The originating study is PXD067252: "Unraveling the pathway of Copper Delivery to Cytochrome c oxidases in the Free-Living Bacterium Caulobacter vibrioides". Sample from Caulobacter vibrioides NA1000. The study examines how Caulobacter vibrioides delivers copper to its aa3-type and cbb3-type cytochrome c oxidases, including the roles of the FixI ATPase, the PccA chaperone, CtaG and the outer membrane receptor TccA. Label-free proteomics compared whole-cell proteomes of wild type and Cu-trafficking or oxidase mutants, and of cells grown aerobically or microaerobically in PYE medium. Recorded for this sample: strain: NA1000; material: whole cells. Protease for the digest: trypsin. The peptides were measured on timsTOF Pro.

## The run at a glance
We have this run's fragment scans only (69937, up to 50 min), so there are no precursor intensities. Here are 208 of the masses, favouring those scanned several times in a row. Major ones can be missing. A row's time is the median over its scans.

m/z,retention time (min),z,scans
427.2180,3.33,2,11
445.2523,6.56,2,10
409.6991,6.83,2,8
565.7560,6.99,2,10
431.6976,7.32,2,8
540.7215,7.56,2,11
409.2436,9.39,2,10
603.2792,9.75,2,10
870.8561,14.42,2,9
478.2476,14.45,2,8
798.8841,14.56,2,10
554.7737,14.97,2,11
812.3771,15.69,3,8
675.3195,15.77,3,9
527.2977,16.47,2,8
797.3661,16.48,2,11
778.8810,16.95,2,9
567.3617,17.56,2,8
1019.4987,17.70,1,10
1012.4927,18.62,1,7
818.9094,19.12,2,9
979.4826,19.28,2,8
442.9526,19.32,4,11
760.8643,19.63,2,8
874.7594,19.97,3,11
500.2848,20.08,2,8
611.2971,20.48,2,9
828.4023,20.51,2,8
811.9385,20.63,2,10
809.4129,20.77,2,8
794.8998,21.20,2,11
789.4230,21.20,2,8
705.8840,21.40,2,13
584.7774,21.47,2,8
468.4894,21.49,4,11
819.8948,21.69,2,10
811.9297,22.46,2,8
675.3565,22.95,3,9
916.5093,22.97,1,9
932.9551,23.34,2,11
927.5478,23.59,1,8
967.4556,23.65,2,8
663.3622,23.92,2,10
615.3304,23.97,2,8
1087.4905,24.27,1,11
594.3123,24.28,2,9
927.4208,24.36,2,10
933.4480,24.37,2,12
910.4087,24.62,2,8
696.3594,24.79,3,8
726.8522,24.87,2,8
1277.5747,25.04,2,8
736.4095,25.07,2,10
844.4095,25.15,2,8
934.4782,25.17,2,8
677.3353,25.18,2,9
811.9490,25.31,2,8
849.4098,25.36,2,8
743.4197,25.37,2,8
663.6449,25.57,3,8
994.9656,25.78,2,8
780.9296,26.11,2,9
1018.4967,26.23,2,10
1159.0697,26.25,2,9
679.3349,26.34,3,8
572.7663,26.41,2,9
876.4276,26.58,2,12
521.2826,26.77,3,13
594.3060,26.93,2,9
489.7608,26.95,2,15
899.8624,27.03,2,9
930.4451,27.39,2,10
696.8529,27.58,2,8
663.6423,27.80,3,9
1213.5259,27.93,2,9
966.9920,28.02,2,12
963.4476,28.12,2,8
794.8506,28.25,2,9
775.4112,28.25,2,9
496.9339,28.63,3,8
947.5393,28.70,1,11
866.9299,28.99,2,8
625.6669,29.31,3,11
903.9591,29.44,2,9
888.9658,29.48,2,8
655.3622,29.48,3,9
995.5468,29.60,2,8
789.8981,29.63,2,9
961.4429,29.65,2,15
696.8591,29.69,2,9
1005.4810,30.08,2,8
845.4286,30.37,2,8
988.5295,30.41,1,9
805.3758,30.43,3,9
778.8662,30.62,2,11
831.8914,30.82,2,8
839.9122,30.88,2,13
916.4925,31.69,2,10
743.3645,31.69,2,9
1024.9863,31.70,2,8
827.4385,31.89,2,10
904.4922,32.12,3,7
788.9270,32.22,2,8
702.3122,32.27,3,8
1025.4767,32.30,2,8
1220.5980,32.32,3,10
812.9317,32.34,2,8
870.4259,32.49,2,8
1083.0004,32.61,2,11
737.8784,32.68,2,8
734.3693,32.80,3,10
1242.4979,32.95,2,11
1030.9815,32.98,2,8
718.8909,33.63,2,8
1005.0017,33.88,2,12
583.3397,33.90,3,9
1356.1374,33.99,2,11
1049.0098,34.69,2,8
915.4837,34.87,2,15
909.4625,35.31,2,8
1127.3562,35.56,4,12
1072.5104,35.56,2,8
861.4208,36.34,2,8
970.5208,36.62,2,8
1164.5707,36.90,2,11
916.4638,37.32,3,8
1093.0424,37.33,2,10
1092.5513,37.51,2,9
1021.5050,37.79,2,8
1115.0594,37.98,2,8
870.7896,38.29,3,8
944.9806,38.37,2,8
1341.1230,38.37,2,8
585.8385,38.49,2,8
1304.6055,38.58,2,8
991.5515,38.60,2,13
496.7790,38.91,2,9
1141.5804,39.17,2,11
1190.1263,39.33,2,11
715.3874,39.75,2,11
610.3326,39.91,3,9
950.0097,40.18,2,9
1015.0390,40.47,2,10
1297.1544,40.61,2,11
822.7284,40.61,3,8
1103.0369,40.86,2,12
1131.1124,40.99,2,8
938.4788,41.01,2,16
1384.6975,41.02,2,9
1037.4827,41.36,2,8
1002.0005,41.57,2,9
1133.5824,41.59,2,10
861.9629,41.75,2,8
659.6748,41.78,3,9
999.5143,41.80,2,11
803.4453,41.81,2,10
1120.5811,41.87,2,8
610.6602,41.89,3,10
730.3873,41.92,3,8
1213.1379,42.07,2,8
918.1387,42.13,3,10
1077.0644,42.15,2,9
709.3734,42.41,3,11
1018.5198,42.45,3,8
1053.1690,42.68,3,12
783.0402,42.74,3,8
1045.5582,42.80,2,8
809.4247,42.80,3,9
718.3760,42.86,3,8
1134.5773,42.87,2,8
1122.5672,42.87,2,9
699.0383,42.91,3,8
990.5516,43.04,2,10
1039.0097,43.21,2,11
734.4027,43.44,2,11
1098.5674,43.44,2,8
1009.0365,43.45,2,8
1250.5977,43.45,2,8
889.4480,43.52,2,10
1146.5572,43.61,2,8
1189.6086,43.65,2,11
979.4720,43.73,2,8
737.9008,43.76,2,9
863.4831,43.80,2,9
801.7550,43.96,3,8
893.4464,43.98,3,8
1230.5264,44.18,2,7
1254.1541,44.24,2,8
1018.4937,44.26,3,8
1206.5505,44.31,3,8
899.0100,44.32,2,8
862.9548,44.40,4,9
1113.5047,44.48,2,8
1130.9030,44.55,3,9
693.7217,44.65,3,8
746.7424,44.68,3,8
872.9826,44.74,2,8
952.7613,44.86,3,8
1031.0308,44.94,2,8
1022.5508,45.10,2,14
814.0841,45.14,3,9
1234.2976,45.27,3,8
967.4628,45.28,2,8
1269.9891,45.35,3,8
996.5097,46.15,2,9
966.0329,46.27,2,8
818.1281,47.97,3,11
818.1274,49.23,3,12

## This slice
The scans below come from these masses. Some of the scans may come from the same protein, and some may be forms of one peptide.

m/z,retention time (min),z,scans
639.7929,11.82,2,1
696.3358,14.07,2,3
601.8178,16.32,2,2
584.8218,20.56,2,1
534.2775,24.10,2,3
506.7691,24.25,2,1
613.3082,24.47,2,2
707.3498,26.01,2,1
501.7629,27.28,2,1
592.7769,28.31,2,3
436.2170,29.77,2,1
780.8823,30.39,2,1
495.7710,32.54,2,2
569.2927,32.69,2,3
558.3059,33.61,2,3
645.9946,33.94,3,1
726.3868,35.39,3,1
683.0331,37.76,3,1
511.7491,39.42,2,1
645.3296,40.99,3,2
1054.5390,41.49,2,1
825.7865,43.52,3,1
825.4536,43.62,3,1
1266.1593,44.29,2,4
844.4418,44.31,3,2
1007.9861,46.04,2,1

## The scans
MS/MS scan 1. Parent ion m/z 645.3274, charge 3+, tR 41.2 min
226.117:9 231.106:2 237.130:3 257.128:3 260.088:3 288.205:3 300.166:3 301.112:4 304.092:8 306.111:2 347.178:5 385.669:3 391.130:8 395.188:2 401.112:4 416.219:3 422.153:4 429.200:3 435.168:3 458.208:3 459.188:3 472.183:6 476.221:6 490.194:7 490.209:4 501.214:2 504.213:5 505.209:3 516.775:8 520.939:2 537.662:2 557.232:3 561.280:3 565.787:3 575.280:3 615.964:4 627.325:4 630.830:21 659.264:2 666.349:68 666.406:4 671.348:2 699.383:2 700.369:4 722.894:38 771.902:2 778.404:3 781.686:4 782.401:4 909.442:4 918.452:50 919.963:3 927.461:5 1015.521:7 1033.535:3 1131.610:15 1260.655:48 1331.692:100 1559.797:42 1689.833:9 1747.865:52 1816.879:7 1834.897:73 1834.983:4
Matches:
1. VSGMDIAEVSMMAIRPAR | 0.90
From: UvrABC system protein A (uvrA, A0A0H3CB72)
Peak identities:
- 516.775: y9++
- 1131.610: y10 +V
- 1260.655: y11 +E
- 630.830: y11++
- 1331.692: y12 +A
- 666.349: y12++
- 722.894: y13++ +I
- 1559.797: y14 +D
- 1747.865: y16 +GM
- 1834.897: y17 +S
- 490.194: b5
- 666.406: y6-NH3
- 1015.521: y9-NH3
- 1816.879: y17-H2O
- 909.442: y17-NH3++
- 226.117: b3-H2O
- 472.183: b5-H2O
- 391.130: int. SGMD
- 429.200: int. DIAE

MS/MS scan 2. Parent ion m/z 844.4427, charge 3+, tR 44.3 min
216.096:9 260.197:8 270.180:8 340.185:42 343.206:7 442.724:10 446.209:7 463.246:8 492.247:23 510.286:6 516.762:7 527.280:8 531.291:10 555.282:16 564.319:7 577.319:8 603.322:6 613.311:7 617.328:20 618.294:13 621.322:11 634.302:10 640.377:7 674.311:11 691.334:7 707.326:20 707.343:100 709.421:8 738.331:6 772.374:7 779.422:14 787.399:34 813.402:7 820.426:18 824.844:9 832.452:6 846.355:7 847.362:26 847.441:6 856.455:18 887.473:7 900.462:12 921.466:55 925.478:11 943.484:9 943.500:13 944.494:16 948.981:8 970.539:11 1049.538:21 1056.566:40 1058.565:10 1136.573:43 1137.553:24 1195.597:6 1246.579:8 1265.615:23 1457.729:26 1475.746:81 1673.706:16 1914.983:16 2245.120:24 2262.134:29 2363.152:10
Matches:
1. VGIPYSPATGLPIESQTISQMVDK | 0.90
From: UvrABC system protein A (uvrA, A0A0H3CB72)
Peak identities:
- 492.247: y4
- 707.343: y6 +SQ
- 820.426: y7 +I
- 921.466: y8 +T
- 1049.538: y9 +Q
- 1136.573: y10 +S
- 1265.615: y11 +E
- 1475.746: y13 +PI
- 1914.983: y18
- 2262.134: y21 +PYS
- 270.180: b3 +VGI
- 617.328: b6 +PYS
- 943.484: b10
- 1056.566: b11 +L
- 516.762: y9-NH3++
- 1457.729: y13-H2O
- 900.462: y17-H2O++
- 948.981: y18-H2O++
- 2245.120: y21-NH3
- 925.478: b10-H2O
- 340.185: int. PIE
- 446.209: int. SQMV

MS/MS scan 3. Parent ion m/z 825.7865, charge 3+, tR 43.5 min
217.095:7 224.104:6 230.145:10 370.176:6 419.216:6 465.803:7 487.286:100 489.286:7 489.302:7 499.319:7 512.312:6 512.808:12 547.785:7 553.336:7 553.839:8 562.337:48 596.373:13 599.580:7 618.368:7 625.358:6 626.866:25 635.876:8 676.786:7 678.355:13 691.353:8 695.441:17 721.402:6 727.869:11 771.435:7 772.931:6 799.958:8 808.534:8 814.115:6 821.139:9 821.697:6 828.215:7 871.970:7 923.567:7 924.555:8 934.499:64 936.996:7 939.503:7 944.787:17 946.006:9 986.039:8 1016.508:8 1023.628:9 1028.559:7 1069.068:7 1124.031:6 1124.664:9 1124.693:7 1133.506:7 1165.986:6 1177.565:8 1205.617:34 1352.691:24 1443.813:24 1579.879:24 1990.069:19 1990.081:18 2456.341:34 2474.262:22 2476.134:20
Matches:
1. GVTKPIVLDVTFN[Deamidated]GVGSGFVPGSVK | 0.85
From: YceI-family periplasmic protein (CCNA_03503, A0A0H3CBR8)
Peak identities:
- 487.286: y5
- 934.499: y10
- 1205.617: y13 +N[Deamidated]GV
- 1352.691: y14 +F
- 596.373: b6
- 695.441: b7 +V
- 808.534: b8 +L
- 923.567: b9 +D
- 562.337: b11++ +VT
- 635.876: b12++ +F
- 771.435: b15++ +N[Deamidated]GV
- 799.958: b16++ +G
- 871.970: b18++ +SG
- 553.336: b11-H2O++
- 626.866: b12-H2O++
- 936.996: b19-NH3++
- 986.039: b20-H2O++
- 553.839: b11-H2O++ iso1

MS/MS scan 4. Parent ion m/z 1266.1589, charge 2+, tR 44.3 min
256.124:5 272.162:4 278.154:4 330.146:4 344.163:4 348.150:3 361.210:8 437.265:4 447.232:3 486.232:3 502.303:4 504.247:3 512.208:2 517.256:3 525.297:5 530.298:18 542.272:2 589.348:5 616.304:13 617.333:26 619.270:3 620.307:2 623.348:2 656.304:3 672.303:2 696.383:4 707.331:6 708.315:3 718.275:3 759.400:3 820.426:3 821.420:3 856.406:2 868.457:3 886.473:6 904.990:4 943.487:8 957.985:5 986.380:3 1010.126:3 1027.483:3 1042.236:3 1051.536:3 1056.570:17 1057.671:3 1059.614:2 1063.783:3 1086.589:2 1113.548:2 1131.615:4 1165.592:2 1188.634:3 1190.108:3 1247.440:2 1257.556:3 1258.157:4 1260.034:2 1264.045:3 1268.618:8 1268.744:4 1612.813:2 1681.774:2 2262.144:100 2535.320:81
The same neutral mass as scan 2, in a different charge state and at about the same time. Recurring here: that scan's b6, b10, b11, y6, y7 and y21.
Matches:
1. VGIPYSPATGLPIESQTISQMVDK | 0.90
From: UvrABC system protein A (uvrA, A0A0H3CB72)
Peak identities:
- 361.210: y3 +VDK
- 620.307: y5 +QM
- 707.331: y6 +S
- 820.426: y7 +I
- 957.985: y18++
- 2262.144: y21 +PYS
- 530.298: b5
- 617.333: b6 +S
- 886.473: b9 +PAT
- 943.487: b10 +G
- 1056.570: b11 +L
- 696.383: b7-H2O
- 868.457: b9-H2O
- 502.303: a5
- 272.162: int. TGL

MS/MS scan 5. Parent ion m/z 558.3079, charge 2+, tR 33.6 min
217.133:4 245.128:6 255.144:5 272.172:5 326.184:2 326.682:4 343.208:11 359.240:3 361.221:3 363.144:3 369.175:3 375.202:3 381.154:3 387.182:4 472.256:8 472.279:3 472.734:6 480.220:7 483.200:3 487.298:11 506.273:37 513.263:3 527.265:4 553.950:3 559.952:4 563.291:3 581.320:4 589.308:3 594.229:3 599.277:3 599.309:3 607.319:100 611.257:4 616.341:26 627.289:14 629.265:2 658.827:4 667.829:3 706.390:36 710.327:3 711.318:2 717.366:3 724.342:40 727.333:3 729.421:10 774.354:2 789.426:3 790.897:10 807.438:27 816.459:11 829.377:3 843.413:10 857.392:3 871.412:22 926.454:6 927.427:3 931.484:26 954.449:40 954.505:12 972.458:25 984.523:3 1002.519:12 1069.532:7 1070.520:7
Matches:
1. LADSIEQALR | 0.99
From: UvrABC system protein A (uvrA, A0A0H3CB72)
Peak identities:
- 359.240: y3 +ALR
- 487.298: y4 +Q
- 616.341: y5 +E
- 729.421: y6 +I
- 816.459: y7 +S
- 931.484: y8 +D
- 1002.519: y9 +A
- 599.309: y5-NH3
- 369.175: b4-H2O

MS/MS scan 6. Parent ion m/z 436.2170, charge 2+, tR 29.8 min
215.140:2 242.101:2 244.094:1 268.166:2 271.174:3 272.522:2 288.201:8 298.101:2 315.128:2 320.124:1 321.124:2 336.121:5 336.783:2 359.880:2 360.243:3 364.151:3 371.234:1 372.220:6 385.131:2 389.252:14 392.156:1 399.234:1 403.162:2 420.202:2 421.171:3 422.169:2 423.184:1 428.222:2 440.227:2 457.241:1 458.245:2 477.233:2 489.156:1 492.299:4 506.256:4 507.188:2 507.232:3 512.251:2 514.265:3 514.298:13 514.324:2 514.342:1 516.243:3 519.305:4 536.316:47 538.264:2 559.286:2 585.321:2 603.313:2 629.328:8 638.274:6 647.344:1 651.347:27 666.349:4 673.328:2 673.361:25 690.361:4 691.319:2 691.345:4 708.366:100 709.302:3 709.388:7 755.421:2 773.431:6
Matches:
1. YGDFTLR | 0.99
From: YceI-family periplasmic protein (CCNA_03503, A0A0H3CBR8)
Peak identities:
- 288.201: y2 +LR
- 389.252: y3 +T
- 536.316: y4 +F
- 651.347: y5 +D
- 708.366: y6 +G
- 336.121: b3 +YGD
- 271.174: y2-NH3
- 371.234: y3-H2O
- 372.220: y3-NH3
- 690.361: y6-H2O
- 691.345: y6-NH3
- 215.140: int. TL
- 320.124: int. GDF
- 364.151: int. DFT
- 421.171: int. GDFT
- 477.233: int. DFTL

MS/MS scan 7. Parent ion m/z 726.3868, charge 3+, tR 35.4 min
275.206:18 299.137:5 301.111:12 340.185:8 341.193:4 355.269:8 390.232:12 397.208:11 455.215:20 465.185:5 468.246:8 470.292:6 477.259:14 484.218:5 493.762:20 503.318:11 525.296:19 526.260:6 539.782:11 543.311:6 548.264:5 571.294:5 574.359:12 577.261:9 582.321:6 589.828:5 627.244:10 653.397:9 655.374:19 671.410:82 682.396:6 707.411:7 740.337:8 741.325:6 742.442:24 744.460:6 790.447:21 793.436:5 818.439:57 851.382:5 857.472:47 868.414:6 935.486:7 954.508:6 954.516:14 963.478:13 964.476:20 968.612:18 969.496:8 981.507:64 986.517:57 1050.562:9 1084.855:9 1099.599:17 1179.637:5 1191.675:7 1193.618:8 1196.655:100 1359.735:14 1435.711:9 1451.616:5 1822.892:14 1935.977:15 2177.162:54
Matches:
1. LKIDGQYYPIEDAPALDKK | 0.99
From: UvrABC system protein A (uvrA, A0A0H3CB72)
Peak identities:
- 275.206: y2 +KK
- 390.232: y3 +D
- 503.318: y4 +L
- 574.359: y5 +A
- 671.410: y6 +P
- 742.442: y7 +A
- 857.472: y8 +D
- 986.517: y9 +E
- 493.762: y9++
- 1099.599: y10 +I
- 1196.655: y11 +P
- 1359.735: y12 +Y
- 1822.892: y16
- 1935.977: y17 +I
- 355.269: b3 +LKI
- 470.292: b4 +D
- 655.374: b6 +GQ
- 818.439: b7 +Y
- 981.507: b8 +Y
- 539.782: b9++ +P
- 1435.711: b12 +IED
- 653.397: y6-H2O
- 969.496: y9-NH3
- 1179.637: y11-NH3
- 589.828: y11-H2O++
- 963.478: b8-H2O
- 964.476: b8-NH3
- 790.447: a7
- 2177.162: prec
- 340.185: int. PIE
- 397.208: int. PALD
- 455.215: int. PIED

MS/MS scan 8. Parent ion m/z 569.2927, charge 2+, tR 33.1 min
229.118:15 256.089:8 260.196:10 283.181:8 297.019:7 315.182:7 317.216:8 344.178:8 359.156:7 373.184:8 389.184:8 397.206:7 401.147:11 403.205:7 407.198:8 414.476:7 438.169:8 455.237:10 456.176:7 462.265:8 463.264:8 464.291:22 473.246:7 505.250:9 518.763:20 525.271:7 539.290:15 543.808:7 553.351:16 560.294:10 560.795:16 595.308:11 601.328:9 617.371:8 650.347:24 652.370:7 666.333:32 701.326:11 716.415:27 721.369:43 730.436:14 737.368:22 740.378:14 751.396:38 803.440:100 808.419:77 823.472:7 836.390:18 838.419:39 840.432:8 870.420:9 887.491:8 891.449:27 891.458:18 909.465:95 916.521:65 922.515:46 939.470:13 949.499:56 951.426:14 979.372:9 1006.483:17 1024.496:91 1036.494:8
Matches:
1. IDTGTDAFGLK | 0.99
From: YceI-family periplasmic protein (CCNA_03503, A0A0H3CBR8)
Peak identities:
- 260.196: y2 +LK
- 317.216: y3 +G
- 464.291: y4 +F
- 650.347: y6 +DA
- 751.396: y7 +T
- 808.419: y8 +G
- 909.465: y9 +T
- 455.237: y9++
- 1024.496: y10 +D
- 229.118: b2 +ID
- 891.458: y9-H2O
- 1006.483: y10-H2O
- 560.294: prec-H2O++

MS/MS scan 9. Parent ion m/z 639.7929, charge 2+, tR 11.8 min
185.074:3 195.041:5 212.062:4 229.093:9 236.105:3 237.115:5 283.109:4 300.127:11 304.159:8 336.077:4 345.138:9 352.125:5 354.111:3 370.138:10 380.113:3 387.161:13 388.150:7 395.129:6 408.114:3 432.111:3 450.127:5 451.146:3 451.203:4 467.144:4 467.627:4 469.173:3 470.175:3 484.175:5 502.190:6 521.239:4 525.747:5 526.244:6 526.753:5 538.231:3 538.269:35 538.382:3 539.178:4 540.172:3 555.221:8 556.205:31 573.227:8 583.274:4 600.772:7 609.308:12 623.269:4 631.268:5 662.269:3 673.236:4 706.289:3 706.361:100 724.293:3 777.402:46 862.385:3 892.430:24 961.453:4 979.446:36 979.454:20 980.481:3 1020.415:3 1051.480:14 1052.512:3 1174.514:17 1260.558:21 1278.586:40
Matches:
1. NNASDAPAPHER | 0.99
From: UvrABC system protein A (uvrA, A0A0H3CB72)
Peak identities:
- 304.159: y2 +ER
- 538.269: y4 +PH
- 609.308: y5 +A
- 706.361: y6 +P
- 777.402: y7 +A
- 892.430: y8 +D
- 979.454: y9 +S
- 525.747: y10++ +A
- 229.093: b2 +NN
- 300.127: b3 +A
- 387.161: b4 +S
- 502.190: b5 +D
- 573.227: b6 +A
- 521.239: y4-NH3
- 961.453: y9-H2O
- 283.109: b3-NH3
- 370.138: b4-NH3
- 484.175: b5-H2O
- 555.221: b6-H2O
- 556.205: b6-NH3
- 724.293: b8-NH3
- 1278.586: prec
- 345.138: int. ASDA
- 526.244: y10++ iso1

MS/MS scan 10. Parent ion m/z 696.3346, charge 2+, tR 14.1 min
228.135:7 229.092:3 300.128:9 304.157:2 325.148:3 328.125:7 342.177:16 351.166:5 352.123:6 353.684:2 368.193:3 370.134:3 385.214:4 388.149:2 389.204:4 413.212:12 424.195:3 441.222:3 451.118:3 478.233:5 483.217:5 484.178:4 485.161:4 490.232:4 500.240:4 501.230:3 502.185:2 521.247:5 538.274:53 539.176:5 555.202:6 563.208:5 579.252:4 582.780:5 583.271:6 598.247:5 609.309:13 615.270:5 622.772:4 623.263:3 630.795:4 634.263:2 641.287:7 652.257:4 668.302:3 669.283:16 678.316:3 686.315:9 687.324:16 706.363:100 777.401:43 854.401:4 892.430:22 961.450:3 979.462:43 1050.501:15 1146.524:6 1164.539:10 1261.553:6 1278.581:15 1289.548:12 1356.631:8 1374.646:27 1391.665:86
Compared with scan 9, the neutral mass is about 113.08 Da heavier. The peaks in common include scan 9's y2, y4, y5, y6, y7, y8 and y9. Moved by the same mass: that scan's b2 to 342.177 (b3 here), b3 to 413.212 (b4 here), b4 to 500.240 (b5 here), b5 to 615.270 (b6 here), b6 to 686.315 (b7 here).
Matches:
1. LNNASDAPAPHER | 0.99
From: UvrABC system protein A (uvrA, A0A0H3CB72)
Peak identities:
- 304.157: y2 +ER
- 441.222: y3 +H
- 538.274: y4 +P
- 609.309: y5 +A
- 706.363: y6 +P
- 353.684: y6++
- 777.401: y7 +A
- 389.204: y7++
- 892.430: y8 +D
- 979.462: y9 +S
- 490.232: y9++
- 1050.501: y10 +A
- 1164.539: y11 +N
- 582.780: y11++
- 1278.581: y12 +N
- 228.135: b2 +LN
- 342.177: b3 +N
- 413.212: b4 +A
- 500.240: b5 +S
- 615.270: b6 +D
- 686.315: b7 +A
- 854.401: b9 +PA
- 424.195: y3-NH3
- 521.247: y4-NH3
- 961.450: y9-H2O
- 1146.524: y11-H2O
- 1261.553: y12-NH3
- 630.795: y12-H2O++
- 325.148: b3-NH3
- 483.217: b5-NH3
- 598.247: b6-NH3
- 668.302: b7-H2O
- 669.283: b7-NH3
- 687.324: prec-H2O++
- 1391.665: prec
- 229.092: int. NN
- 300.128: int. NNA
- 388.149: int. NASD

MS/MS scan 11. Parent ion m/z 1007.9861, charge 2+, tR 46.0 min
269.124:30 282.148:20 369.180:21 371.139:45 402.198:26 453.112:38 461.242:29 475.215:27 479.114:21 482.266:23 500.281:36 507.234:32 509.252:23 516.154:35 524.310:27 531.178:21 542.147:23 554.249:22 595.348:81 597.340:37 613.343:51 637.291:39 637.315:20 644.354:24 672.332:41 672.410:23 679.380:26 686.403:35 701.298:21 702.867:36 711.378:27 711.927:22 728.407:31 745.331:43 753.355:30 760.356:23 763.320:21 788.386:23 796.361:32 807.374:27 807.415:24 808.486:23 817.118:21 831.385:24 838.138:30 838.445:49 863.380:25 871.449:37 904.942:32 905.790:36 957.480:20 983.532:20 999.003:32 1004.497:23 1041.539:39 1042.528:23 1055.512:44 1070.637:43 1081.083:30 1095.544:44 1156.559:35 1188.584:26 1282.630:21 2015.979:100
Matches:
1. TIADVLDMTVEEAADFFK | 0.90
From: UvrABC system protein A (uvrA, A0A0H3CB72)
Peak identities:
- 1055.512: y9
- 1156.559: y10 +T
- 957.480: y17++
- 500.281: b5
- 1188.584: b11
- 482.266: b5-H2O
- 595.348: b6-H2O
- 1041.539: b10-H2O
- 999.003: prec-H2O++

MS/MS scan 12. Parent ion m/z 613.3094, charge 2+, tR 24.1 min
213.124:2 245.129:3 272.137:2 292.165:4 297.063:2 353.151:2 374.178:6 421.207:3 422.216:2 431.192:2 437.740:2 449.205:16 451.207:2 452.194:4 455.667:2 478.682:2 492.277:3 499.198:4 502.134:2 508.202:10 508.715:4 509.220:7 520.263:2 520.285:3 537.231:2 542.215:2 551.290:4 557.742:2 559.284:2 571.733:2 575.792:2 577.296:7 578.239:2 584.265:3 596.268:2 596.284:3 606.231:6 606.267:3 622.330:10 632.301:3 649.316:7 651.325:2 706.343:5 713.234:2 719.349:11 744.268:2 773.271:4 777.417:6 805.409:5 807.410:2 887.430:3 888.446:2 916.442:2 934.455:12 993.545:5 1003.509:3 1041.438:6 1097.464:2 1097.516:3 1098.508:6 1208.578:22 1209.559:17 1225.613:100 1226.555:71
Matches:
1. KYEVEKPFEG | 0.99
From: UvrABC system protein A (uvrA, A0A0H3CB72)
Peak identities:
- 449.205: y4
- 577.296: y5 +K
- 706.343: y6 +E
- 805.409: y7 +V
- 934.455: y8 +E
- 1097.516: y9 +Y
- 292.165: b2 +KY
- 421.207: b3 +E
- 520.285: b4 +V
- 649.316: b5 +E
- 777.417: b6 +K
- 437.740: b7++ +P
- 575.792: b9++ +FE
- 431.192: y4-H2O
- 559.284: y5-H2O
- 916.442: y8-H2O
- 632.301: b5-NH3
- 1003.509: b8-H2O
- 1225.613: prec

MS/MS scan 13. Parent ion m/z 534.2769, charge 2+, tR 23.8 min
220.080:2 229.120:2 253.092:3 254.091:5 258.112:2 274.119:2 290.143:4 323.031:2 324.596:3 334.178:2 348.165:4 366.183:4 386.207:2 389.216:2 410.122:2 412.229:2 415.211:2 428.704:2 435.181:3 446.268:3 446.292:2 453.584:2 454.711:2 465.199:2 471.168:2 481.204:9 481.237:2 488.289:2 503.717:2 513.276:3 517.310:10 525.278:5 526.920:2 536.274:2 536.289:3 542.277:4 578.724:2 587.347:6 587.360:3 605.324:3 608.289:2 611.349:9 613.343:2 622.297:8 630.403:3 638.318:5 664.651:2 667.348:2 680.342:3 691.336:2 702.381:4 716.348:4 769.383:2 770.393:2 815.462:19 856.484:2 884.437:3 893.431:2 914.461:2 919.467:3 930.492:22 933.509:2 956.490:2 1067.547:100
Matches:
1. HDIDVVVDR | 0.99
From: UvrABC system protein A (uvrA, A0A0H3CB72)
Peak identities:
- 290.143: y2 +DR
- 389.216: y3 +V
- 488.289: y4 +V
- 587.347: y5 +V
- 702.381: y6 +D
- 815.462: y7 +I
- 930.492: y8 +D
- 253.092: b2 +HD
- 366.183: b3 +I
- 481.204: b4 +D
- 893.431: b8
- 348.165: b3-H2O
- 525.278: prec-H2O++
- 1067.547: prec

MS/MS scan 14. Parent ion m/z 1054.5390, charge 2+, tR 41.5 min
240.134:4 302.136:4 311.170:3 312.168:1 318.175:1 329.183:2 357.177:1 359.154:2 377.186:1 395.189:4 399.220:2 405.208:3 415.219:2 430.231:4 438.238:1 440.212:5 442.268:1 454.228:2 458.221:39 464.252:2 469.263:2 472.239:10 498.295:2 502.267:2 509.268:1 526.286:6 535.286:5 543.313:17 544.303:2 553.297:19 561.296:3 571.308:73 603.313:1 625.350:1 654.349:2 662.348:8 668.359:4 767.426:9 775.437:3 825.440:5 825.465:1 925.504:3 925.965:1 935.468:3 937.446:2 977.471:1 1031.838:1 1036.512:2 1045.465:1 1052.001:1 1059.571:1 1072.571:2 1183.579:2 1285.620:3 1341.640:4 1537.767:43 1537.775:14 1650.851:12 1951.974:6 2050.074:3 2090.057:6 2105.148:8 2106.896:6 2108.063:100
Matches:
1. GVTAEIPVGTFTC[Carbamidomethyl]ITGVSGGGK | 0.99
From: UvrABC system protein A (uvrA, A0A0H3CB72)
Peak identities:
- 318.175: y4
- 405.208: y5 +S
- 561.296: y7 +GV
- 662.348: y8 +T
- 775.437: y9 +I
- 935.468: y10 +C[Carbamidomethyl]
- 1036.512: y11 +T
- 1183.579: y12 +F
- 1341.640: y14 +GT
- 1537.767: y16 +PV
- 1650.851: y17 +I
- 925.965: y19++ +AE
- 1951.974: y20 +T
- 329.183: b4
- 458.221: b5 +E
- 571.308: b6 +I
- 668.359: b7 +P
- 767.426: b8 +V
- 925.504: b10 +GT
- 1072.571: b11 +F
- 240.134: b3-H2O
- 311.170: b4-H2O
- 440.212: b5-H2O
- 553.297: b6-H2O
- 430.231: a5
- 543.313: a6
- 2108.063: prec
- 302.136: int. TAE
- 415.219: int. TAEI
- 502.267: int. PVGTF
- 603.313: int. PVGTFT

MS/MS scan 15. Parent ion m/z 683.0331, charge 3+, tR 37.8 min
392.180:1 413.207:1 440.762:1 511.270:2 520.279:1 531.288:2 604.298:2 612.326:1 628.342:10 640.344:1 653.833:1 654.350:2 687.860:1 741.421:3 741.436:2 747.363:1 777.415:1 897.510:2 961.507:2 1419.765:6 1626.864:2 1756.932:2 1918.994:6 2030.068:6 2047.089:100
Against scan 12, this peptide measures about 821.47 Da heavier. Recurring here: scan 12's b4 and b6. Moved by the same mass: scan 12's y7 to 1626.864 (y14 here), y9 to 1918.994 (y16 here).
Matches:
1. KYEVEKPFEGVLPNLER | 0.99
From: UvrABC system protein A (uvrA, A0A0H3CB72)
Peak identities:
- 531.288: y4
- 628.342: y5 +P
- 741.421: y6 +L
- 897.510: y8 +GV
- 1626.864: y14
- 1918.994: y16 +YE
- 520.279: b4
- 777.415: b6 +EK
- 511.270: b8++ +PF
- 604.298: b10++ +EG
- 653.833: b11++ +V
- 1419.765: b12 +L
- 2047.089: prec
- 392.180: int. YEV

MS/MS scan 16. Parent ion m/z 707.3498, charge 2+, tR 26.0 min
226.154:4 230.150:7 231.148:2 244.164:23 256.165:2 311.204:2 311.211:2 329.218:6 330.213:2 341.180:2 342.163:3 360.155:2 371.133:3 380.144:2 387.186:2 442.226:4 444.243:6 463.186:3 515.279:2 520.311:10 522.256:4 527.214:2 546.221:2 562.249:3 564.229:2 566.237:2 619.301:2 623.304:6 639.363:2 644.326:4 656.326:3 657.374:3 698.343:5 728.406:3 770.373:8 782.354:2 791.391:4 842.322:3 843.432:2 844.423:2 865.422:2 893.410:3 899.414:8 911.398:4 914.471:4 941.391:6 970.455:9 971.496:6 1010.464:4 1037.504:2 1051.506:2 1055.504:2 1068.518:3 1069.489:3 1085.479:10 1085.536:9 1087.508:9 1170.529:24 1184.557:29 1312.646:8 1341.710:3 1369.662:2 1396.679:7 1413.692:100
Matches:
1. TKVDAEFTYDPK | 0.99
From: YceI-family periplasmic protein (CCNA_03503, A0A0H3CBR8)
Peak identities:
- 244.164: y2 +PK
- 522.256: y4 +YD
- 623.304: y5 +T
- 770.373: y6 +F
- 899.414: y7 +E
- 970.455: y8 +A
- 1085.479: y9 +D
- 1184.557: y10 +V
- 1312.646: y11 +K
- 230.150: b2 +TK
- 329.218: b3 +V
- 444.243: b4 +D
- 515.279: b5 +A
- 644.326: b6 +E
- 791.391: b7 +F
- 1055.504: b9 +TY
- 1170.529: b10 +D
- 226.154: y2-H2O
- 341.180: y3-H2O
- 342.163: y3-NH3
- 311.211: b3-H2O
- 1037.504: b9-H2O
- 698.343: prec-H2O++
- 1413.692: prec
- 380.144: int. TYD
- 527.214: int. FTYD

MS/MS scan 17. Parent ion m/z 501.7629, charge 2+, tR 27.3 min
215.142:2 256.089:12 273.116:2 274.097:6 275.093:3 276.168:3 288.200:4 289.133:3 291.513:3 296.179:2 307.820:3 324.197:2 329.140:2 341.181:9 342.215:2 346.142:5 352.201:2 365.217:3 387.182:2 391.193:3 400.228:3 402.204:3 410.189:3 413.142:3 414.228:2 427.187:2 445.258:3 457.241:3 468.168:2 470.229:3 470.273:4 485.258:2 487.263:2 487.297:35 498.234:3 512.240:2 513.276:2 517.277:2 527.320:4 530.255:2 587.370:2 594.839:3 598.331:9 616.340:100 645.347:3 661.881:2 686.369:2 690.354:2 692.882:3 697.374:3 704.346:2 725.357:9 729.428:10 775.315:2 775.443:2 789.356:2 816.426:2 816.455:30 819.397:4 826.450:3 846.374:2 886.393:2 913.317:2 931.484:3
Against scan 5, this peptide measures about 113.09 Da lighter. Recurring here: scan 5's y4, y5, y6, y7 and y8.
Matches:
1. ADSIEQALR | 0.99
From: UvrABC system protein A (uvrA, A0A0H3CB72)
Peak identities:
- 288.200: y2 +LR
- 487.297: y4 +QA
- 616.340: y5 +E
- 729.428: y6 +I
- 365.217: y6++
- 816.455: y7 +S
- 931.484: y8 +D
- 387.182: b4
- 342.215: y3-NH3
- 470.273: y4-NH3
- 598.331: y5-H2O
- 457.241: y8-H2O++
- 256.089: b3-H2O

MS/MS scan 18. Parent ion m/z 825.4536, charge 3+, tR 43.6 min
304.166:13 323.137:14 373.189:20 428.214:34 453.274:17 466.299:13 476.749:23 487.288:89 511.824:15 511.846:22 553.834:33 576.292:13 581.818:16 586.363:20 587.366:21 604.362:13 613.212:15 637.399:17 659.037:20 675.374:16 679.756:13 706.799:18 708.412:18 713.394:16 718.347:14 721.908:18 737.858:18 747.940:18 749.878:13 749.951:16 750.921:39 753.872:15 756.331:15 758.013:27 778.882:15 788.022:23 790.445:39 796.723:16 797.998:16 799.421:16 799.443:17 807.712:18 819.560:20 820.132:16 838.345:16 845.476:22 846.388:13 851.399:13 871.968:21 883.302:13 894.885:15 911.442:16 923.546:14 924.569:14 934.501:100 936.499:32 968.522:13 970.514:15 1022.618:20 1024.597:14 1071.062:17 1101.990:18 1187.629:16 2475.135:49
Compared with scan 3, the neutral mass is about 1.00 Da lighter. The peaks in common include that scan's b9, y5 and y10. Shifted by that mass, divided by the ion's charge: that scan's b16++ to 799.443.
Matches:
1. GVTKPIVLDVTFNGVGSGFVPGSVK | 0.90
From: YceI-family periplasmic protein (CCNA_03503, A0A0H3CBR8)
Peak identities:
- 487.288: y5
- 586.363: y6 +V
- 790.445: y8 +GF
- 934.501: y10 +GS
- 923.546: b9
- 1022.618: b10 +V
- 511.824: b10++
- 799.443: b16++
- 1187.629: y13-NH3
- 453.274: b9-H2O++
- 553.834: b11-NH3++
- 936.499: b19-NH3++
- 304.166: int. GFV

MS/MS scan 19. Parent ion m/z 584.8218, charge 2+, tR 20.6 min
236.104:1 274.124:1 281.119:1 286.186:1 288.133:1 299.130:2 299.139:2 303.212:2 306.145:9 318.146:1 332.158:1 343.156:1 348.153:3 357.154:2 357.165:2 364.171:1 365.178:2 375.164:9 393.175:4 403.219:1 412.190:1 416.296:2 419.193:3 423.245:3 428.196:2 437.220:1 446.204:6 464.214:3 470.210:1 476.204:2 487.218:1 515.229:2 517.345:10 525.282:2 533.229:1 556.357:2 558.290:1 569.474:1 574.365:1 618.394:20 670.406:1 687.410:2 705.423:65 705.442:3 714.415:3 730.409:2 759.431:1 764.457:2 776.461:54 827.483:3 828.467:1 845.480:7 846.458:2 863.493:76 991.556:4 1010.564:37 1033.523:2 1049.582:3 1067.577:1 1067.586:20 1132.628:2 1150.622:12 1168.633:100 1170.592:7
Matches:
1. TGFSASTTIKR | 0.99
From: YceI-family periplasmic protein (CCNA_03503, A0A0H3CBR8)
Peak identities:
- 303.212: y2 +KR
- 416.296: y3 +I
- 517.345: y4 +T
- 618.394: y5 +T
- 705.423: y6 +S
- 776.461: y7 +A
- 863.493: y8 +S
- 1010.564: y9 +F
- 1067.586: y10 +G
- 306.145: b3 +TGF
- 393.175: b4 +S
- 464.214: b5 +A
- 286.186: y2-NH3
- 687.410: y6-H2O
- 759.431: y7-NH3
- 845.480: y8-H2O
- 846.458: y8-NH3
- 423.245: y8-H2O++
- 1049.582: y10-H2O
- 288.133: b3-H2O
- 375.164: b4-H2O
- 446.204: b5-H2O
- 533.229: b6-H2O
- 1168.633: prec
- 403.219: int. STTI

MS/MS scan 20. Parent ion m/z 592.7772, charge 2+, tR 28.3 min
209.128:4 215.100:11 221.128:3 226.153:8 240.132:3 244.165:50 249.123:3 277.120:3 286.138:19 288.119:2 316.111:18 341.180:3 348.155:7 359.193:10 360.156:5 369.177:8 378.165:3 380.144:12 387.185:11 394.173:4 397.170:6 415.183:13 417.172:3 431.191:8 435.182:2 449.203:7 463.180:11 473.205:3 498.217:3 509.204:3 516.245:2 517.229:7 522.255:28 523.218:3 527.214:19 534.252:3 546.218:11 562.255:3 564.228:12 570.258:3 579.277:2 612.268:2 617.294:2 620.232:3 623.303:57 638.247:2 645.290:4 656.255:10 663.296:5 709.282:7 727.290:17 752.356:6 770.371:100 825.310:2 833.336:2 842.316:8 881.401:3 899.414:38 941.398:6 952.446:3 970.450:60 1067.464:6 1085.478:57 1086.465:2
Compared with scan 16, the neutral mass is about 229.15 Da lighter. Recurring here: that scan's y2, y4, y5, y6, y7, y8 and y9. Shifted by that mass: scan 16's b4 to 215.100 (b2 here), b5 to 286.138 (b3 here), b6 to 415.183 (b4 here), b7 to 562.255 (b5 here).
Matches:
1. VDAEFTYDPK | 0.99
From: YceI-family periplasmic protein (CCNA_03503, A0A0H3CBR8)
Peak identities:
- 244.165: y2 +PK
- 359.193: y3 +D
- 522.255: y4 +Y
- 623.303: y5 +T
- 770.371: y6 +F
- 899.414: y7 +E
- 970.450: y8 +A
- 1085.478: y9 +D
- 215.100: b2 +VD
- 286.138: b3 +A
- 415.183: b4 +E
- 562.255: b5 +F
- 663.296: b6 +T
- 226.153: y2-H2O
- 341.180: y3-H2O
- 752.356: y6-H2O
- 881.401: y7-H2O
- 952.446: y8-H2O
- 1067.464: y9-H2O
- 397.170: b4-H2O
- 645.290: b6-H2O
- 387.185: a4
- 534.252: a5
- 221.128: int. FT-CO
- 249.123: int. FT
- 277.120: int. EF
- 316.111: int. DAE
- 348.155: int. AEF
- 360.156: int. EFT-H2O
- 378.165: int. EFT
- 380.144: int. TYD
- 449.203: int. AEFT
- 463.180: int. DAEF
- 527.214: int. FTYD

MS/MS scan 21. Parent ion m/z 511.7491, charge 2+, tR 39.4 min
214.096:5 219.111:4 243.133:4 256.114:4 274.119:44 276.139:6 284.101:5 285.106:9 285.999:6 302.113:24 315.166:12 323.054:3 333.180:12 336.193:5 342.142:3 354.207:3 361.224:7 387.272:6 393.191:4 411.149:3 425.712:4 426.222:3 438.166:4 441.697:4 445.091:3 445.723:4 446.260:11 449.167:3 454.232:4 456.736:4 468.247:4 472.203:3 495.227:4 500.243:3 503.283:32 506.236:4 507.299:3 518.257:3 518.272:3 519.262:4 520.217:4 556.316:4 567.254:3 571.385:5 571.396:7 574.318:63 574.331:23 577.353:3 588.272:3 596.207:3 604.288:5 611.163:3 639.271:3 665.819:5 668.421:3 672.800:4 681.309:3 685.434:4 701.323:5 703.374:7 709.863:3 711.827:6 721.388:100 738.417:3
Matches:
1. DWFAGLEGK | 0.99
From: UvrABC system protein A (uvrA, A0A0H3CB72)
Peak identities:
- 333.180: y3 +EGK
- 446.260: y4 +L
- 503.283: y5 +G
- 574.318: y6 +A
- 721.388: y7 +F
- 454.232: y8++ +W
- 302.113: b2 +DW
- 520.217: b4 +FA
- 315.166: y3-H2O
- 703.374: y7-H2O
- 445.723: y8-NH3++
- 284.101: b2-H2O
- 274.119: a2
- 219.111: int. FA
- 243.133: int. LE

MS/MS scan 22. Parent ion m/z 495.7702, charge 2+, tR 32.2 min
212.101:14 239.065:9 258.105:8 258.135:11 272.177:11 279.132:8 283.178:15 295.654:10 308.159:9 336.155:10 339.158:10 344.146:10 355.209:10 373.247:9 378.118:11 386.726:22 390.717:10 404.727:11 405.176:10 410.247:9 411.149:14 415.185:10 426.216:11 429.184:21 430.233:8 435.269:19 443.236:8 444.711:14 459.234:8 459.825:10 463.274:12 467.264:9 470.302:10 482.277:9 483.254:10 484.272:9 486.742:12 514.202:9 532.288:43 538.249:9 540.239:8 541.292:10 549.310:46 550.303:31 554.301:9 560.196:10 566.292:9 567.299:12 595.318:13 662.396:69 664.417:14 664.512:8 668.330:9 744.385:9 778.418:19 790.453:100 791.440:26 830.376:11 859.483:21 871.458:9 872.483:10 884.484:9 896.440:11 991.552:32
Matches:
1. AEQLNFIR | 0.99
From: UvrABC system protein A (uvrA, A0A0H3CB72)
Peak identities:
- 435.269: y3 +FIR
- 549.310: y4 +N
- 662.396: y5 +L
- 790.453: y6 +Q
- 532.288: y4-NH3

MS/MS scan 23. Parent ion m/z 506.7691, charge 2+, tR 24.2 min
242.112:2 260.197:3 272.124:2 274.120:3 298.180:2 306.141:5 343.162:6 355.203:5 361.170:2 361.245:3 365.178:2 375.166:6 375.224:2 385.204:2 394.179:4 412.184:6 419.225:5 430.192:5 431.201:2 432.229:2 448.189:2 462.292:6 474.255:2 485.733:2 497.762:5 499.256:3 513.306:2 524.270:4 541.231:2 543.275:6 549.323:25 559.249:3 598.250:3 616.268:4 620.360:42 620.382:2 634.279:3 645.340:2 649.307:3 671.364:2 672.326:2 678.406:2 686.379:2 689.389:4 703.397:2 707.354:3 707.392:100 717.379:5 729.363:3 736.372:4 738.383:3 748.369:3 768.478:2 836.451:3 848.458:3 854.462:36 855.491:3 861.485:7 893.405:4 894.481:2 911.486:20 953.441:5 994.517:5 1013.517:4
Compared with scan 19, the neutral mass is about 156.11 Da lighter. The peaks in common include that scan's b3. Shifted by that mass: that scan's y3 to 260.197 (y2 here), y4 to 361.245 (y3 here), y5 to 462.292 (y4 here), y6 to 549.323 (y5 here), y7 to 620.360 (y6 here).
Matches:
1. TGFSASTTIK | 0.99
From: YceI-family periplasmic protein (CCNA_03503, A0A0H3CBR8)
Peak identities:
- 260.197: y2 +IK
- 361.245: y3 +T
- 462.292: y4 +T
- 549.323: y5 +S
- 620.360: y6 +A
- 707.392: y7 +S
- 854.462: y8 +F
- 911.486: y9 +G
- 306.141: b3 +TGF
- 689.389: y7-H2O
- 836.451: y8-H2O
- 375.166: b4-H2O
- 634.279: b7-H2O
- 497.762: prec-H2O++
- 361.170: int. ASTT

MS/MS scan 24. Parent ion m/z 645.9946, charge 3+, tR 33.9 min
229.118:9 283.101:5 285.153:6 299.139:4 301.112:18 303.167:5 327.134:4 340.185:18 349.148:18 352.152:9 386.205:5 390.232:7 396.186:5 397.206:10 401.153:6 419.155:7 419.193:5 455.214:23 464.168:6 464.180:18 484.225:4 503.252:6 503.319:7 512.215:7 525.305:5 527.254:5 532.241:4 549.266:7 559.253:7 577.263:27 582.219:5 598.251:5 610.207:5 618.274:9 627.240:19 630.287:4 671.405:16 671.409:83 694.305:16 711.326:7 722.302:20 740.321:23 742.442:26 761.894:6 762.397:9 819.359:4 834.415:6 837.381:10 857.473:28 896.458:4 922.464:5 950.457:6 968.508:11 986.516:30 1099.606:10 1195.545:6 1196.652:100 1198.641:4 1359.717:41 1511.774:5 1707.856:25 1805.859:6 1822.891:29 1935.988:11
Relative to scan 7, this peptide measures about 241.18 Da lighter. The peaks in common include scan 7's y6, y7, y8, y9, y10, y11, y12 and y16. Shifted by that mass: that scan's b4 to 229.118 (b2 here), b7 to 577.263 (b5 here), b8 to 740.321 (b6 here).
Matches:
1. IDGQYYPIEDAPALDKK | 0.99
From: UvrABC system protein A (uvrA, A0A0H3CB72)
Peak identities:
- 390.232: y3 +DKK
- 503.319: y4 +L
- 671.409: y6 +PA
- 742.442: y7 +A
- 857.473: y8 +D
- 986.516: y9 +E
- 1099.606: y10 +I
- 1196.652: y11 +P
- 1359.717: y12 +Y
- 761.894: y13++ +Y
- 1707.856: y15 +GQ
- 1822.891: y16 +D
- 229.118: b2 +ID
- 577.263: b5 +GQY
- 740.321: b6 +Y
- 837.381: b7 +P
- 950.457: b8 +I
- 968.508: y9-H2O
- 1805.859: y16-NH3
- 396.186: b4-H2O
- 559.253: b5-H2O
- 819.359: b7-H2O
- 549.266: a5
- 922.464: a8
- 299.139: int. YY-CO
- 301.112: int. DGQ
- 327.134: int. YY
- 340.185: int. PIE
- 349.148: int. GQY
- 397.206: int. PALD
- 455.214: int. PIED
- 464.180: int. DGQY
- 503.252: int. YPIE
- 512.215: int. GQYY
- 525.305: int. PALDK
- 762.397: y13++ iso1

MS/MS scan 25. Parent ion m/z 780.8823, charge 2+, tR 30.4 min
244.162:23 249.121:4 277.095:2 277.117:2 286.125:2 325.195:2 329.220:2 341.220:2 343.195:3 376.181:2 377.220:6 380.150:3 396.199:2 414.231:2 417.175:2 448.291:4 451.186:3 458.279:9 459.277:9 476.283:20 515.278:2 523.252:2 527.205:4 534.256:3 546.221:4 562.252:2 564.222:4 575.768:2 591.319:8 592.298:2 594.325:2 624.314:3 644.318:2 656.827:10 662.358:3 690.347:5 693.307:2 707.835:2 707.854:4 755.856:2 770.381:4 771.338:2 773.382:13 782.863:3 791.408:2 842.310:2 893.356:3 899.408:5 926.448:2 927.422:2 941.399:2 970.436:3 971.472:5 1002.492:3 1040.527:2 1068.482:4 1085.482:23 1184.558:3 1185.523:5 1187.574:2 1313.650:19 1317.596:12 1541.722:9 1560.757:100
Against scan 16, this peptide measures about 147.07 Da heavier. Shared peaks include scan 16's y2, y6, y7, y8, y9 and y10. Moved by the same mass: that scan's b2 to 377.220 (b3 here), b3 to 476.283 (b4 here), b4 to 591.319 (b5 here), b5 to 662.358 (b6 here), b6 to 791.408 (b7 here).
Matches:
1. FTKVDAEFTYDPK | 0.99
From: YceI-family periplasmic protein (CCNA_03503, A0A0H3CBR8)
Peak identities:
- 244.162: y2 +PK
- 770.381: y6
- 899.408: y7 +E
- 970.436: y8 +A
- 1085.482: y9 +D
- 1184.558: y10 +V
- 656.827: y11++ +K
- 249.121: b2 +FT
- 377.220: b3 +K
- 476.283: b4 +V
- 591.319: b5 +D
- 662.358: b6 +A
- 791.408: b7 +E
- 396.199: b7++
- 1317.596: b11
- 707.835: b12++ +P
- 458.279: b4-H2O
- 773.382: b7-H2O
- 1185.523: b10-NH3
- 448.291: a4
- 1560.757: prec
- 329.220: int. TKV

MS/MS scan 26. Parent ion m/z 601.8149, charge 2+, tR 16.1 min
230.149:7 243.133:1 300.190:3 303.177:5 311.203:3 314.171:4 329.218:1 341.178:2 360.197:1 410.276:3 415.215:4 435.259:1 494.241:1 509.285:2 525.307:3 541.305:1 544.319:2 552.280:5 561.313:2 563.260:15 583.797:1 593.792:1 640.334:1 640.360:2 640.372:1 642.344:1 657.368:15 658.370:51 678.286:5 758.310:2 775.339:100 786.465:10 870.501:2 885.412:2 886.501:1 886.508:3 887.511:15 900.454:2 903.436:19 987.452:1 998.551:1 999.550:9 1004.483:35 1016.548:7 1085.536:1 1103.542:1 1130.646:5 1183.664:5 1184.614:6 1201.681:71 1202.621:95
Matches:
1. VVTKPDMEQR | 0.99
From: UvrABC system protein A (uvrA, A0A0H3CB72)
Peak identities:
- 303.177: y2 +QR
- 563.260: y4 +ME
- 678.286: y5 +D
- 775.339: y6 +P
- 903.436: y7 +K
- 1004.483: y8 +T
- 1103.542: y9 +V
- 552.280: y9++
- 300.190: b3 +VVT
- 640.372: b6 +KPD
- 900.454: b8 +ME
- 758.310: y6-NH3
- 987.452: y8-NH3
- 1085.536: y9-H2O
- 410.276: b4-H2O
- 1202.621: prec
- 329.218: int. VTK
Probable second peptide in the scan: ALETKPVNATR/2 at m/z 600.34, with b3 314.171, b4 415.215, y6 657.368, y8 886.508

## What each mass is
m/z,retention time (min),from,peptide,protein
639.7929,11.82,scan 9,NNASDAPAPHER,uvrA
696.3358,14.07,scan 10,LNNASDAPAPHER,uvrA
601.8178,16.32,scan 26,VVTKPDMEQR,uvrA
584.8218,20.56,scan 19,TGFSASTTIKR,YceI-family periplasmic protein (A0A0H3CBR8)
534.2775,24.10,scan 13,HDIDVVVDR,uvrA
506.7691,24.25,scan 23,TGFSASTTIK,YceI-family periplasmic protein (A0A0H3CBR8)
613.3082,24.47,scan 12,KYEVEKPFEG,uvrA
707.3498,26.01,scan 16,TKVDAEFTYDPK,YceI-family periplasmic protein (A0A0H3CBR8)
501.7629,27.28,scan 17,ADSIEQALR,uvrA
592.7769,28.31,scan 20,VDAEFTYDPK,YceI-family periplasmic protein (A0A0H3CBR8)
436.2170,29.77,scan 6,YGDFTLR,YceI-family periplasmic protein (A0A0H3CBR8)
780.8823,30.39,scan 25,FTKVDAEFTYDPK,YceI-family periplasmic protein (A0A0H3CBR8)
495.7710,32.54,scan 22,AEQLNFIR,uvrA
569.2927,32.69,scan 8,IDTGTDAFGLK,YceI-family periplasmic protein (A0A0H3CBR8)
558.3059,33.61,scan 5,LADSIEQALR,uvrA
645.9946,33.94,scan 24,IDGQYYPIEDAPALDKK,uvrA
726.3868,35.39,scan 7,LKIDGQYYPIEDAPALDKK,uvrA
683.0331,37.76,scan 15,KYEVEKPFEGVLPNLER,uvrA
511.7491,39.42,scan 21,DWFAGLEGK,uvrA
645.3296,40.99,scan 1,VSGMDIAEVSMMAIRPAR,uvrA
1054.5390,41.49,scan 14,GVTAEIPVGTFTC[Carbamidomethyl]ITGVSGGGK,uvrA
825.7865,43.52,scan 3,GVTKPIVLDVTFN[Deamidated]GVGSGFVPGSVK,YceI-family periplasmic protein (A0A0H3CBR8)
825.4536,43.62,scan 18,GVTKPIVLDVTFNGVGSGFVPGSVK,YceI-family periplasmic protein (A0A0H3CBR8)
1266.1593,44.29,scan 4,VGIPYSPATGLPIESQTISQMVDK,uvrA
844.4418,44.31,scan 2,VGIPYSPATGLPIESQTISQMVDK,uvrA
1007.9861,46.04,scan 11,TIADVLDMTVEEAADFFK,uvrA

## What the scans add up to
- Scans 1, 2, 4, 5, 7, 9, 10, 11, 12, 13, 14, 15, 17, 21, 22, 24 and 26: 16 peptides of UvrABC system protein A (uvrA, A0A0H3CB72). These scans cover residues 2-9, 119-142, 181-199, 202-230, 375-391, 431-457, 635-656, 672-684 and 793-810 of its 968 residues.
- Scans 3, 6, 8, 16, 18, 19, 20, 23 and 25: 8 peptides of YceI-family periplasmic protein (CCNA_03503, A0A0H3CBR8). These scans cover residues 69-81, 97-107 and 144-186 of its 213 residues.